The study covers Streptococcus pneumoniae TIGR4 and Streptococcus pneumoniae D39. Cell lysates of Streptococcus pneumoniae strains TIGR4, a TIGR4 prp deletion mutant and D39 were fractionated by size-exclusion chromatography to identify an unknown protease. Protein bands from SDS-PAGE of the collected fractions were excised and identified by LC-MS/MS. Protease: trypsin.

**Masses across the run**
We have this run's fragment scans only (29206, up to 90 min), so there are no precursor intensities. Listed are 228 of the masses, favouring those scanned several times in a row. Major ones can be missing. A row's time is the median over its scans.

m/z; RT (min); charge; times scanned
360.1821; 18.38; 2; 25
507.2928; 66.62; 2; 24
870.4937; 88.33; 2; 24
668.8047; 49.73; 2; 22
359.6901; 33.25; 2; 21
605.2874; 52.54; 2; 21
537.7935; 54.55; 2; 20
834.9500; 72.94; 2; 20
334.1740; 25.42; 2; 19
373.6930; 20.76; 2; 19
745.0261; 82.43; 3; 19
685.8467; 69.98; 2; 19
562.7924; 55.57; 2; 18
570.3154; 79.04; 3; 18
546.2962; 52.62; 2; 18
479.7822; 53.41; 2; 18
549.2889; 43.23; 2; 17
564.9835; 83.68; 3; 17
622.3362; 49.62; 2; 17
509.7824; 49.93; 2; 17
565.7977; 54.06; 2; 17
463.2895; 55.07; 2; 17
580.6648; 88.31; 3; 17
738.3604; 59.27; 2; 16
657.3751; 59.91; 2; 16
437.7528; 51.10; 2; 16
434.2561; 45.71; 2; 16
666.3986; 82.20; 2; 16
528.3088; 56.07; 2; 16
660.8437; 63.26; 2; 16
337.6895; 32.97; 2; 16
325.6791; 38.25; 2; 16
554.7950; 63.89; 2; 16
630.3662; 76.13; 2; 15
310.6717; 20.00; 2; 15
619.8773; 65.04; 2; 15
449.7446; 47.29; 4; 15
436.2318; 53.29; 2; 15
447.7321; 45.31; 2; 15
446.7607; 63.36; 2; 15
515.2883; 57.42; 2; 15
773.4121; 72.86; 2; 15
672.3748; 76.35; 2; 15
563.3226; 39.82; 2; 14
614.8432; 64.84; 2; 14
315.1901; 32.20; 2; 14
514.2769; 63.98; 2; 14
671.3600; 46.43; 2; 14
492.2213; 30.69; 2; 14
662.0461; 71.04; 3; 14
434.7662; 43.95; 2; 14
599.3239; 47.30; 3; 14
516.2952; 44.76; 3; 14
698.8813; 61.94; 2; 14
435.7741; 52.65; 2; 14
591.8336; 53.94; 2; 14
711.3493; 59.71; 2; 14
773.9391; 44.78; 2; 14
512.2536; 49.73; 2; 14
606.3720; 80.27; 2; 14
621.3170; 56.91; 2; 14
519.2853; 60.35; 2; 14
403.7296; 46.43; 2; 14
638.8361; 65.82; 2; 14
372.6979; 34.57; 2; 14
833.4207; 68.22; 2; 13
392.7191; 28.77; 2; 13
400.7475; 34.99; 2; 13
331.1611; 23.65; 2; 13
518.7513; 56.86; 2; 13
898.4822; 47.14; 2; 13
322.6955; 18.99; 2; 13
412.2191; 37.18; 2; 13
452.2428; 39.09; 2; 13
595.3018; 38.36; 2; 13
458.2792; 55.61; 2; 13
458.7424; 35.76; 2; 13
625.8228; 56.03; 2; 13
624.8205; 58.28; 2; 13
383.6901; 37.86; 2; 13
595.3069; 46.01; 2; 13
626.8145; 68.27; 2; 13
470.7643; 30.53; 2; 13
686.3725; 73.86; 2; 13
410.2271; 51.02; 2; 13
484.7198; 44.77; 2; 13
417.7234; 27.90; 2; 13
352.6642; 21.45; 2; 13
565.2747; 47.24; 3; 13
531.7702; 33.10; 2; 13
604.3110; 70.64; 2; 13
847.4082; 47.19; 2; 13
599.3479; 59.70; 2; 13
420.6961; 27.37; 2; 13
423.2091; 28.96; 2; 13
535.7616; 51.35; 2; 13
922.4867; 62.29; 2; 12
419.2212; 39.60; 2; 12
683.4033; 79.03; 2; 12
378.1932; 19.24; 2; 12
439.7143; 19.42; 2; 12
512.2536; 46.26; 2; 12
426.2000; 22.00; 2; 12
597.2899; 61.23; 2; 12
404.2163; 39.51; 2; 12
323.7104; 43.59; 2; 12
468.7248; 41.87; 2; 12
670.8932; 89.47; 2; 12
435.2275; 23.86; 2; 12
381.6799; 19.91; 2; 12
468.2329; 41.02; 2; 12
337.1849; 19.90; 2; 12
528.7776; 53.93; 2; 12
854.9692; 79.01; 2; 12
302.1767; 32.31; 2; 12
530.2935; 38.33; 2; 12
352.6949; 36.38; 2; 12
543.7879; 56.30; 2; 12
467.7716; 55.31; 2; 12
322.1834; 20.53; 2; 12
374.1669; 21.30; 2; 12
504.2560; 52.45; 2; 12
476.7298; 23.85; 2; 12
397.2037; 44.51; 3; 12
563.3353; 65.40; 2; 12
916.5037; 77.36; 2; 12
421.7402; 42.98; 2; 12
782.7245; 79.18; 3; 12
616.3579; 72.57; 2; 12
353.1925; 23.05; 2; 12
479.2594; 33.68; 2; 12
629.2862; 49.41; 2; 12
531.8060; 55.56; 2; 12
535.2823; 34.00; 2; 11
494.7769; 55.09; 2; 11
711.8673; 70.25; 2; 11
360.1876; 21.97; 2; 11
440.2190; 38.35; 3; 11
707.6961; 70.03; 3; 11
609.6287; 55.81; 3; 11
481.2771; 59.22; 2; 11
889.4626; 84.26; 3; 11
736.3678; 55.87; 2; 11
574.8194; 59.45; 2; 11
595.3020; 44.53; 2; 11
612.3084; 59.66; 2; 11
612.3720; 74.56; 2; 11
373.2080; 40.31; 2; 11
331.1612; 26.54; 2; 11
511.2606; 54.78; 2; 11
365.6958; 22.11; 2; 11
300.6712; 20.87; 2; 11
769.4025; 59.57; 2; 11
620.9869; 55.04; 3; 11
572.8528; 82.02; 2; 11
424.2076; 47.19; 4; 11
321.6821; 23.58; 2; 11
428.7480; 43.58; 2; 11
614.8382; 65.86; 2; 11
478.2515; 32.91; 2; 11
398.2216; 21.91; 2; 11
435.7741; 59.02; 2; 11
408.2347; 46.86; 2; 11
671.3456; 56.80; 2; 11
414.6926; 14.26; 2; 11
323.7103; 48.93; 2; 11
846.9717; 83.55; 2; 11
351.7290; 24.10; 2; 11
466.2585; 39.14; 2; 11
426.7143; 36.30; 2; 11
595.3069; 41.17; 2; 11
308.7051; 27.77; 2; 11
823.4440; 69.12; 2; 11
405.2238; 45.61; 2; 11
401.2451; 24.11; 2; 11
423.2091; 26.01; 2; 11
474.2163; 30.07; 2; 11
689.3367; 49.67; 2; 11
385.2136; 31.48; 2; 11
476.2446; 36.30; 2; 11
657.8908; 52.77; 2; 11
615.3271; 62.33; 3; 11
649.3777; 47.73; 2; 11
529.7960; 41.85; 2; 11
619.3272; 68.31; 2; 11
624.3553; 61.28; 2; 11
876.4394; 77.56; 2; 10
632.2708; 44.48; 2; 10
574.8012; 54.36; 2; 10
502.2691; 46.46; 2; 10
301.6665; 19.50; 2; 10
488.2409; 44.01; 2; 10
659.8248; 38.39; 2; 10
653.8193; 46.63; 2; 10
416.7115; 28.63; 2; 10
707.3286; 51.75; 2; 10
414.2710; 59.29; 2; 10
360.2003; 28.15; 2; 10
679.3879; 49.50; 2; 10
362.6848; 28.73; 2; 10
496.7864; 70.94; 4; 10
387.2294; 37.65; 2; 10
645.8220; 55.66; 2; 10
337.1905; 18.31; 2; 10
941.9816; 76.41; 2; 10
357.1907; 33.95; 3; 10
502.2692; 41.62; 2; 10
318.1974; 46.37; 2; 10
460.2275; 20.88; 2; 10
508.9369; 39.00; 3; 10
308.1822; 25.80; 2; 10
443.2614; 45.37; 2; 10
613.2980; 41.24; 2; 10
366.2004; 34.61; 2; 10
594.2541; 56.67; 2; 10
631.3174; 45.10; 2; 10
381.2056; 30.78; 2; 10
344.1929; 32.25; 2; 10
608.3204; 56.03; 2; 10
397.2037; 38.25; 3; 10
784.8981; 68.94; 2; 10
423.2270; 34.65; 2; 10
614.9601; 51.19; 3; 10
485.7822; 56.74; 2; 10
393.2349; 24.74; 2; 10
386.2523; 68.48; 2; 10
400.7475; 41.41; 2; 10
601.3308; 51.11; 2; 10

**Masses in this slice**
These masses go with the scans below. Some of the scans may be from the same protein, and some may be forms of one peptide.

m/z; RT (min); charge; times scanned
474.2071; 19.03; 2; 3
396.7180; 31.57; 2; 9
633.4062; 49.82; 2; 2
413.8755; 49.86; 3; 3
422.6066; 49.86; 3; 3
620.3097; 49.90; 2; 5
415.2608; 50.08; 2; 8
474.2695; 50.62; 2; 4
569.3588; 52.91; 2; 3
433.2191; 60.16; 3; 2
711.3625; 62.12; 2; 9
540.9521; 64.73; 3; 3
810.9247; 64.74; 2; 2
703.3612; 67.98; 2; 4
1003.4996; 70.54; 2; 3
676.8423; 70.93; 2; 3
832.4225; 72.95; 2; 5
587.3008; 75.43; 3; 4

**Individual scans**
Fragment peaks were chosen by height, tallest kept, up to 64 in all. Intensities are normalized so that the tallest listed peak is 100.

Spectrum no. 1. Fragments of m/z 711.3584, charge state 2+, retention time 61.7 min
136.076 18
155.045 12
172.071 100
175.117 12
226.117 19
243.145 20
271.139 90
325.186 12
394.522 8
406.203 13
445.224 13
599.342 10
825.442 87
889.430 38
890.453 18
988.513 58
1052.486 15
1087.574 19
Top candidate: GNVVYPEM[Oxidation]LVER, 0.90
Protein: Methionine--tRNA ligase (metG, P67580)
Fragment ions:
| m/z | ion |
|---|---|
| 136.076 | imm Y |
| 155.045 | b2-NH3 |
| 172.071 | b2 |
| 175.117 | y1 |
| 243.145 | a3 |
| 271.139 | b3 |
| 445.224 | y7²⁺ |
| 825.442 | y7-CH4SO |
| 1087.574 | y9-CH4SO |

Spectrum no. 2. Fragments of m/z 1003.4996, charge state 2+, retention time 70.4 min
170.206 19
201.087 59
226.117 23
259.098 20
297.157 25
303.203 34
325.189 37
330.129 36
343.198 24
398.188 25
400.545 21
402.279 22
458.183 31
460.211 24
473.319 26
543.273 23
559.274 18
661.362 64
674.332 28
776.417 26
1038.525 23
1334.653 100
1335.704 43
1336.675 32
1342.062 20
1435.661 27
Top candidate: AEEAGITPQAYVDGMAVGVK, 0.90
Protein: Methionine--tRNA ligase (metG, P67580)
Fragment ions:
| m/z | ion |
|---|---|
| 201.087 | b2 |
| 226.117 | internal PQ |
| 297.157 | internal PQA |
| 303.203 | y3 |
| 330.129 | b3 |
| 343.198 | internal AGIT |
| 402.279 | y4 |
| 458.183 | b5 |
| 661.362 | y7 |
| 1038.525 | y10 |
| 1334.653 | y13 |

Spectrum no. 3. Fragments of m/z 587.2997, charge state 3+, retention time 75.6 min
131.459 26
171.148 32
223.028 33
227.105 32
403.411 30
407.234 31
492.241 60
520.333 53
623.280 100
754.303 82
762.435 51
Top candidate: VVAHLIEPFMMETSR, 0.90
Protein: Methionine--tRNA ligase (metG, P67580)
Fragment ions:
| m/z | ion |
|---|---|
| 171.148 | a2 |
| 407.234 | b4 |
| 492.241 | y4 |
| 520.333 | b5 |
| 623.280 | y5 |

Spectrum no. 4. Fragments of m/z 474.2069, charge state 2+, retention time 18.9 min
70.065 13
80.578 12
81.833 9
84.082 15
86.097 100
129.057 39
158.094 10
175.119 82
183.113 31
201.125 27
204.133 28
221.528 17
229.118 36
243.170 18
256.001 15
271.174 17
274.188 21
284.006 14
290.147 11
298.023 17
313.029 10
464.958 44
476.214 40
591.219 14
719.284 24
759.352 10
Top candidate: LDAGDGEDR, 0.98
Protein: Methionine--tRNA ligase (metG, P67580)
Fragment ions:
| m/z | ion |
|---|---|
| 86.097 | imm L/I |
| 158.094 | y1-NH3 |
| 175.119 | y1 |
| 201.125 | a2 |
| 229.118 | b2 |
| 290.147 | y2 |
| 476.214 | y4 |
| 719.284 | y7 |

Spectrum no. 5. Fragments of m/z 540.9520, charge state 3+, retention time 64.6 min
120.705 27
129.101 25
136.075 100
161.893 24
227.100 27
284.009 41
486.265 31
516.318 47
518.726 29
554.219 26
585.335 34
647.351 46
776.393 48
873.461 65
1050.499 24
Top candidate: SKGNVVYPEMLVER, 0.90
Protein: Methionine--tRNA ligase (metG, P67580)
Fragment ions:
| m/z | ion |
|---|---|
| 136.075 | imm Y |
| 227.100 | internal PE |
| 486.265 | b5 |
| 516.318 | y4 |
| 585.335 | b6 |
| 647.351 | y5 |
| 776.393 | y6 |
| 873.461 | y7 |

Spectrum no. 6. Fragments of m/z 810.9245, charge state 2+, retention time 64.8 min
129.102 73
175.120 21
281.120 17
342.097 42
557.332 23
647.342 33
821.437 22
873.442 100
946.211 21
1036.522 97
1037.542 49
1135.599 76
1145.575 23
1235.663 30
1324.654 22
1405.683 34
Top candidate: SKGNVVYPEMLVER, 0.85
Protein: Methionine--tRNA ligase (metG, P67580)
Fragment ions:
| m/z | ion |
|---|---|
| 175.120 | y1 |
| 647.342 | y5 |
| 873.442 | y7 |
| 1036.522 | y8 |
| 1135.599 | y9 |

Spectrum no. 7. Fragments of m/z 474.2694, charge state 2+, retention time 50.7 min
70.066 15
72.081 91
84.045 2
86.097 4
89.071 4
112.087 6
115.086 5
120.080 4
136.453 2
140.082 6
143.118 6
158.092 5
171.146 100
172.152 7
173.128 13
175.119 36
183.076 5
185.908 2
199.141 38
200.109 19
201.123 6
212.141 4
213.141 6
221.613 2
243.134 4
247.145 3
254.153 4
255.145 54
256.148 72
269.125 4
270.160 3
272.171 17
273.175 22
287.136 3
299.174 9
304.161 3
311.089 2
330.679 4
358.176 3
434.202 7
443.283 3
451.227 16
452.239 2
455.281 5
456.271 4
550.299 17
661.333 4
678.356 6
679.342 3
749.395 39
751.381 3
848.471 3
Top candidate: VVAQVFER, 0.99
Protein: Methionine--tRNA ligase (metG, P67580)
Fragment ions:
| m/z | ion |
|---|---|
| 72.081 | imm V |
| 84.045 | imm E-H2O |
| 112.087 | imm R-NH3 |
| 120.080 | imm F |
| 158.092 | y1-NH3 |
| 171.146 | a2 |
| 175.119 | y1 |
| 199.141 | b2 |
| 247.145 | internal VF |
| 287.136 | y2-NH3 |
| 299.174 | internal VAQ |
| 304.161 | y2 |
| 330.679 | y5-H2O²⁺ |
| 434.202 | y3-NH3 |
| 451.227 | y3 |
| 550.299 | y4 |
| 661.333 | y5-NH3 |
| 678.356 | y5 |
| 749.395 | y6 |

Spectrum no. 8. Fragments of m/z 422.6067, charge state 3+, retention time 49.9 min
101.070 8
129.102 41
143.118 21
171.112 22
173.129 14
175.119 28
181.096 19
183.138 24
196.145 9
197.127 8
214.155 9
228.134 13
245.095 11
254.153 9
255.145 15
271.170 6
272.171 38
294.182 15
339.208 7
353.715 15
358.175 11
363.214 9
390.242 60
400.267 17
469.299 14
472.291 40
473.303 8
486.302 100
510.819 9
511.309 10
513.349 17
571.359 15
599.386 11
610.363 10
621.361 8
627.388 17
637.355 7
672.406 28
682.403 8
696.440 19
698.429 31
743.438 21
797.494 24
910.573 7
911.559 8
Top candidate: KVQIVANLKPR, 0.99
Protein: Methionine--tRNA ligase (metG, P67580)
Fragment ions:
| m/z | ion |
|---|---|
| 101.070 | imm Q |
| 175.119 | y1 |
| 255.145 | y2-NH3 |
| 272.171 | y2 |
| 339.208 | b3-NH3 |
| 400.267 | y3 |
| 511.309 | y9-NH3²⁺ |
| 513.349 | y4 |
| 610.363 | y5-NH3 |
| 627.388 | y5 |
| 698.429 | y6 |
| 797.494 | y7 |
| 910.573 | y8 |
Apparently also in the isolation window: M[Oxidation]PIPTLR, charge 2, m/z 422.24; its peaks: b2 245.095, b3 358.175, y4 486.302, y5 599.386, y6 696.440

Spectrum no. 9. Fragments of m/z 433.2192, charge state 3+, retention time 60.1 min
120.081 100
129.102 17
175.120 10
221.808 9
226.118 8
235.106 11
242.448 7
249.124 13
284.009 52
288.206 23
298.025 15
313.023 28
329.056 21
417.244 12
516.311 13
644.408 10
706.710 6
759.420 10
Top candidate: FEDFDKVEIR, 0.99
Protein: Methionine--tRNA ligase (metG, P67580)
Fragment ions:
| m/z | ion |
|---|---|
| 120.081 | imm F |
| 175.120 | y1 |
| 249.124 | a2 |
| 288.206 | y2 |
| 417.244 | y3 |
| 516.311 | y4 |
| 644.408 | y5 |

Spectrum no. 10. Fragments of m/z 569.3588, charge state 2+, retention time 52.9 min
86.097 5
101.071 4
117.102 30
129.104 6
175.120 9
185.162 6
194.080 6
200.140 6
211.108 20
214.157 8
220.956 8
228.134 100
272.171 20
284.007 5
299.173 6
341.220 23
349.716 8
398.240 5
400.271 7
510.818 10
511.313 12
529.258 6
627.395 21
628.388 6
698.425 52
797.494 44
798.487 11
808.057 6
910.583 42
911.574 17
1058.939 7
Relative to scan 8, the neutral mass is about 128.10 Da lighter. Recurring here: scan 8's y1, y2, y3, y5, y6, y7 and y8.
Top candidate: VQIVANLKPR, 0.99
Protein: Methionine--tRNA ligase (metG, P67580)
Fragment ions:
| m/z | ion |
|---|---|
| 86.097 | imm L/I |
| 101.071 | imm Q |
| 175.120 | y1 |
| 200.140 | a2 |
| 211.108 | b2-NH3 |
| 228.134 | b2 |
| 272.171 | y2 |
| 299.173 | internal ANL |
| 341.220 | b3 |
| 349.716 | y6²⁺ |
| 398.240 | internal IVAN |
| 400.271 | y3 |
| 511.313 | y9-NH3²⁺ |
| 627.395 | y5 |
| 698.425 | y6 |
| 797.494 | y7 |
| 910.583 | y8 |

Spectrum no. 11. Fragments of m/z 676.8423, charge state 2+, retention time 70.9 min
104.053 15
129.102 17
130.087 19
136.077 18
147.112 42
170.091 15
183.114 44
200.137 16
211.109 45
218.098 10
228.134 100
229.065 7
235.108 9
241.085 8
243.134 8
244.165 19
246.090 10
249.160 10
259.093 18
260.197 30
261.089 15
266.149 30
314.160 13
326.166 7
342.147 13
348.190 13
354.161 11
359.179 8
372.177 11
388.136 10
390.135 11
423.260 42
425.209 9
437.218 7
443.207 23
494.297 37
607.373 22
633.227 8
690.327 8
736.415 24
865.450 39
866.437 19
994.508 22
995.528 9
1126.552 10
Top candidate: LNMEEEIAYIK, 0.99
Protein: Methionine--tRNA ligase (metG, P67580)
Fragment ions:
| m/z | ion |
|---|---|
| 104.053 | imm M |
| 129.102 | y1-H2O |
| 130.087 | y1-NH3 |
| 136.077 | imm Y |
| 147.112 | y1 |
| 200.137 | a2 |
| 211.109 | b2-NH3 |
| 228.134 | b2 |
| 235.108 | internal AY |
| 243.134 | internal EI |
| 246.090 | internal NM |
| 259.093 | internal EE |
| 260.197 | y2 |
| 261.089 | internal ME |
| 342.147 | b3-NH3 |
| 348.190 | internal IAY |
| 359.179 | b3 |
| 372.177 | internal EEI |
| 388.136 | internal EEE |
| 390.135 | internal MEE |
| 423.260 | y3 |
| 494.297 | y4 |
| 607.373 | y5 |
| 736.415 | y6 |
| 865.450 | y7 |
| 994.508 | y8 |

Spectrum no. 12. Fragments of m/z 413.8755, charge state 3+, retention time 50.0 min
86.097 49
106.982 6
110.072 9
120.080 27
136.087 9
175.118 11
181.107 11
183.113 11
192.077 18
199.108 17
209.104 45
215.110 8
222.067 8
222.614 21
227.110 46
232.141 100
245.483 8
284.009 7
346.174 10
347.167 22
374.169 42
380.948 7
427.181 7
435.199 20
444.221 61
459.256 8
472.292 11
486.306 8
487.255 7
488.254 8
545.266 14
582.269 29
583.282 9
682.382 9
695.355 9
Top candidate: AHPEFITPDGR, 0.99
Protein: Methionine--tRNA ligase (metG, P67580)
Fragment ions:
| m/z | ion |
|---|---|
| 86.097 | imm L/I |
| 110.072 | imm H |
| 120.080 | imm F |
| 175.118 | y1 |
| 181.107 | a2 |
| 199.108 | internal TP |
| 209.104 | b2 |
| 215.110 | y2-NH3 |
| 222.614 | y4²⁺ |
| 232.141 | y2 |
| 347.167 | y3 |
| 374.169 | internal PEF |
| 435.199 | b4 |
| 444.221 | y4 |
| 487.255 | internal PEFI |
| 545.266 | y5 |
| 582.269 | b5 |
| 695.355 | b6 |

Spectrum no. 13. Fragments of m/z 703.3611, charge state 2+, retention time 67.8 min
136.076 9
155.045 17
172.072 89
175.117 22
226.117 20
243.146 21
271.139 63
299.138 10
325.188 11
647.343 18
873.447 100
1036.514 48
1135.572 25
Compared with scan 1, the neutral mass is about 15.99 Da lighter. Recurring here: scan 1's b2, b3 and y1.
Top candidate: GNVVYPEMLVER, 0.99
Protein: Methionine--tRNA ligase (metG, P67580)
Fragment ions:
| m/z | ion |
|---|---|
| 136.076 | imm Y |
| 155.045 | b2-NH3 |
| 172.072 | b2 |
| 175.117 | y1 |
| 243.146 | a3 |
| 271.139 | b3 |
| 647.343 | y5 |
| 873.447 | y7 |
| 1036.514 | y8 |
| 1135.572 | y9 |

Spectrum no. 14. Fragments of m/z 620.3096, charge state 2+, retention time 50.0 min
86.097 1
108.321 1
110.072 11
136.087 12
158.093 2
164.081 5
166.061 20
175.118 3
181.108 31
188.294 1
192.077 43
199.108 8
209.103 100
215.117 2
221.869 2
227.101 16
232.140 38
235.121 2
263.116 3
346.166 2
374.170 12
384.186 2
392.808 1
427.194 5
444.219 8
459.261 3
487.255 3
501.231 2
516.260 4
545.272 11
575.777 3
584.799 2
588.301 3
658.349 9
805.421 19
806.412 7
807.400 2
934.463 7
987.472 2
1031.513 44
The same neutral mass as scan 12, in a different charge state and at about the same time. Shared peaks include that scan's b2, y1, y2, y4 and y5.
Top candidate: AHPEFITPDGR, 0.99
Protein: Methionine--tRNA ligase (metG, P67580)
Fragment ions:
| m/z | ion |
|---|---|
| 86.097 | imm L/I |
| 110.072 | imm H |
| 158.093 | y1-NH3 |
| 175.118 | y1 |
| 181.108 | a2 |
| 199.108 | internal TP |
| 209.103 | b2 |
| 227.101 | internal PE |
| 232.140 | y2 |
| 235.121 | internal HP |
| 374.170 | internal PEF |
| 427.194 | y4-NH3 |
| 444.219 | y4 |
| 459.261 | internal FITP |
| 487.255 | internal PEFI |
| 516.260 | y9²⁺ |
| 545.272 | y5 |
| 588.301 | internal PEFIT |
| 658.349 | y6 |
| 805.421 | y7 |
| 934.463 | y8 |
| 1031.513 | y9 |

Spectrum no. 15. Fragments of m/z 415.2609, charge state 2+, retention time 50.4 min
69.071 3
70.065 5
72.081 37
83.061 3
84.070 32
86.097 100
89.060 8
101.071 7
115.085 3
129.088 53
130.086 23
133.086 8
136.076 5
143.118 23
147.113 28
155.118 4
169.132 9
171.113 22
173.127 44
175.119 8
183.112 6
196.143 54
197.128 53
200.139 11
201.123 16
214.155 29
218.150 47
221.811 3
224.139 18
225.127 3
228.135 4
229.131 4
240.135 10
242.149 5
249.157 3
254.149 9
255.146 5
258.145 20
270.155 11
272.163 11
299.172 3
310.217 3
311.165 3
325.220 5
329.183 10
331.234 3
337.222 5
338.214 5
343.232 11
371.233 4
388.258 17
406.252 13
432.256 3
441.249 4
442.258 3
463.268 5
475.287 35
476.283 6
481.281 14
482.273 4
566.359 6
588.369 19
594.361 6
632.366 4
Top candidate: QILSGIAK, 0.99
Protein: Methionine--tRNA ligase (metG, P67580)
Fragment ions:
| m/z | ion |
|---|---|
| 86.097 | imm L/I |
| 101.071 | a1 |
| 130.086 | y1-NH3 |
| 143.118 | internal GI-CO |
| 147.113 | y1 |
| 171.113 | internal GI |
| 200.139 | y2-H2O |
| 201.123 | y2-NH3 |
| 214.155 | a2 |
| 218.150 | y2 |
| 224.139 | b2-H2O |
| 225.127 | b2-NH3 |
| 240.135 | internal LSG-H2O |
| 242.149 | b2 |
| 258.145 | internal LSG |
| 329.183 | internal SGIA |
| 331.234 | y3 |
| 337.222 | b3-H2O |
| 338.214 | b3-NH3 |
| 371.233 | y4-NH3 |
| 388.258 | y4 |
| 406.252 | precursor-H2O²⁺ |
| 442.258 | b4 |
| 475.287 | y5 |
| 481.281 | b5-H2O |
| 588.369 | y6 |
| 594.361 | b6-H2O |

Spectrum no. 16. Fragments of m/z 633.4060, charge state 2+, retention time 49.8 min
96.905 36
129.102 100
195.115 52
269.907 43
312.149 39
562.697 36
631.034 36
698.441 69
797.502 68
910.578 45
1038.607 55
The same neutral mass as scan 8, in a different charge state and at about the same time. The peaks in common include scan 8's y6, y7 and y8.
Top candidate: KVQIVANLKPR, 0.90
Protein: Methionine--tRNA ligase (metG, P67580)
Fragment ions:
| m/z | ion |
|---|---|
| 698.441 | y6 |
| 797.502 | y7 |
| 910.578 | y8 |

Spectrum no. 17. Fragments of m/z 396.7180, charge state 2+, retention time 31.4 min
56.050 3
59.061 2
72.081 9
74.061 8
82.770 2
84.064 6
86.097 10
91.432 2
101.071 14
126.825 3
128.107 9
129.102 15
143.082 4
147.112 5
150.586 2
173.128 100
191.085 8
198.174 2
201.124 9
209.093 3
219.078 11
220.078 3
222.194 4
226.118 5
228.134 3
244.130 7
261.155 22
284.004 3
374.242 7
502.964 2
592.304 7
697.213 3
Top candidate: TVSMINK, 0.95
Protein: Methionine--tRNA ligase (metG, P67580)
Fragment ions:
| m/z | ion |
|---|---|
| 72.081 | imm V |
| 74.061 | a1 |
| 86.097 | imm L/I |
| 129.102 | y1-H2O |
| 147.112 | y1 |
| 173.128 | a2 |
| 191.085 | internal SM-CO |
| 201.124 | b2 |
| 219.078 | internal SM |
| 228.134 | internal IN |
| 244.130 | y2-NH3 |
| 261.155 | y2 |
| 374.242 | y3 |
| 592.304 | y5 |

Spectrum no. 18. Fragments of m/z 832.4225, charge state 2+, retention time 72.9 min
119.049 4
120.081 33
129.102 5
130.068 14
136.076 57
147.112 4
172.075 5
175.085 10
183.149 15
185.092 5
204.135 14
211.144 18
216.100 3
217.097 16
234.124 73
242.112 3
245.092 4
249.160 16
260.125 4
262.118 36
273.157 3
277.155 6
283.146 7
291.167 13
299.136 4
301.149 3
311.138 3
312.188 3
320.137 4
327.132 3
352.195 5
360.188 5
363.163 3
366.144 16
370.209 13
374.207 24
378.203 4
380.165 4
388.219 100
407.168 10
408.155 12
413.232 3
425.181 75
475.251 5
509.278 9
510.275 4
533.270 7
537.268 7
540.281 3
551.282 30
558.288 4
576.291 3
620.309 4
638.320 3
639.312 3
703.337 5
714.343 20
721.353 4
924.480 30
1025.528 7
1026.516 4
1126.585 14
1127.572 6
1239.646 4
Top candidate: NFYITTPIYYPSGK, 0.99
Protein: Methionine--tRNA ligase (metG, P67580)
Fragment ions:
| m/z | ion |
|---|---|
| 120.081 | imm F |
| 129.102 | y1-H2O |
| 136.076 | imm Y |
| 147.112 | y1 |
| 183.149 | internal PI-CO |
| 185.092 | internal PS |
| 204.135 | y2 |
| 211.144 | internal PI |
| 234.124 | a2 |
| 242.112 | internal PSG |
| 245.092 | b2-NH3 |
| 249.160 | internal YI-CO |
| 262.118 | b2 |
| 273.157 | y3-H2O |
| 277.155 | internal YI |
| 283.146 | internal FY-CO |
| 291.167 | y3 |
| 299.136 | internal YY-CO |
| 311.138 | internal FY |
| 327.132 | internal YY |
| 370.209 | y4-H2O |
| 374.207 | internal PIY |
| 378.203 | internal YIT |
| 388.219 | y4 |
| 407.168 | b3-H2O |
| 408.155 | b3-NH3 |
| 425.181 | b3 |
| 475.251 | internal TPIY |
| 533.270 | y5-H2O |
| 537.268 | internal PIYY |
| 551.282 | y5 |
| 639.312 | b5 |
| 714.343 | y6 |
| 721.353 | internal PIYYPS |
| 924.480 | y8 |
| 1025.528 | y9 |
| 1126.585 | y10 |
| 1239.646 | y11 |

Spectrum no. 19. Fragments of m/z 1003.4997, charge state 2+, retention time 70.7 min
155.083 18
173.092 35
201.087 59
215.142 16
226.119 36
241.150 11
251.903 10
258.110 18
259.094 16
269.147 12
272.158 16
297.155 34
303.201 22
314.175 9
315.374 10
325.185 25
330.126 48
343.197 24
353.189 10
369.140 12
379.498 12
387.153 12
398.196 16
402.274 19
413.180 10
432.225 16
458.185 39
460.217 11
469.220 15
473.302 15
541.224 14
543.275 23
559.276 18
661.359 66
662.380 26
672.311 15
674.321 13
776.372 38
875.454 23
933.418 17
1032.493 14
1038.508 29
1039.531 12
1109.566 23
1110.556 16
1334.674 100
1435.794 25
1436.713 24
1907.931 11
The same precursor as scan 2 and at about the same time. Recurring here: scan 2's b2, b3, b5, y3, y4, y7, y10 and y13.
Top candidate: AEEAGITPQAYVDGMAVGVK, 0.99
Protein: Methionine--tRNA ligase (metG, P67580)
Fragment ions:
| m/z | ion |
|---|---|
| 173.092 | a2 |
| 201.087 | b2 |
| 226.119 | internal PQ |
| 272.158 | internal GIT |
| 297.155 | internal PQA |
| 303.201 | y3 |
| 330.126 | b3 |
| 343.197 | internal AGIT |
| 402.274 | y4 |
| 458.185 | b5 |
| 460.217 | internal PQAY |
| 473.302 | y5 |
| 661.359 | y7 |
| 672.311 | b7 |
| 875.454 | y9 |
| 1038.508 | y10 |
| 1109.566 | y11 |
| 1334.674 | y13 |

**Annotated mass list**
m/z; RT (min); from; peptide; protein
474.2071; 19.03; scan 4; LDAGDGEDR; metG
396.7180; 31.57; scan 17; TVSMINK; metG
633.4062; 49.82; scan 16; KVQIVANLKPR; metG
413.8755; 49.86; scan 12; AHPEFITPDGR; metG
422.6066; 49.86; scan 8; KVQIVANLKPR; metG
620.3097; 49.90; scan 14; AHPEFITPDGR; metG
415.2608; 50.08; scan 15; QILSGIAK; metG
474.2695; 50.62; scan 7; VVAQVFER; metG
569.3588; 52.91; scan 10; VQIVANLKPR; metG
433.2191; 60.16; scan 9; FEDFDKVEIR; metG
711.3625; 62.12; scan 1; GNVVYPEM[Oxidation]LVER; metG
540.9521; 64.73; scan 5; SKGNVVYPEMLVER; metG
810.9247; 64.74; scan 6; SKGNVVYPEMLVER; metG
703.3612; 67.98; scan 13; GNVVYPEMLVER; metG
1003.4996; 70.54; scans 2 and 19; AEEAGITPQAYVDGMAVGVK; metG
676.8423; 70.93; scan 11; LNMEEEIAYIK; metG
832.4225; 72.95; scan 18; NFYITTPIYYPSGK; metG
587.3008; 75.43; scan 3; VVAHLIEPFMMETSR; metG

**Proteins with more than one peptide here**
- Scans 1, 2, 3, 4, 5, 6, 7, 8, 9, 10, 11, 12, 13, 14, 15, 16, 17, 18 and 19: 14 peptides of Methionine--tRNA ligase (metG, P67580). These scans cover residues 5-18, 61-80, 104-111, 187-197, 313-326, 372-378, 467-481, 520-530, 560-569, 590-606 and 618-628 of its 665 residues.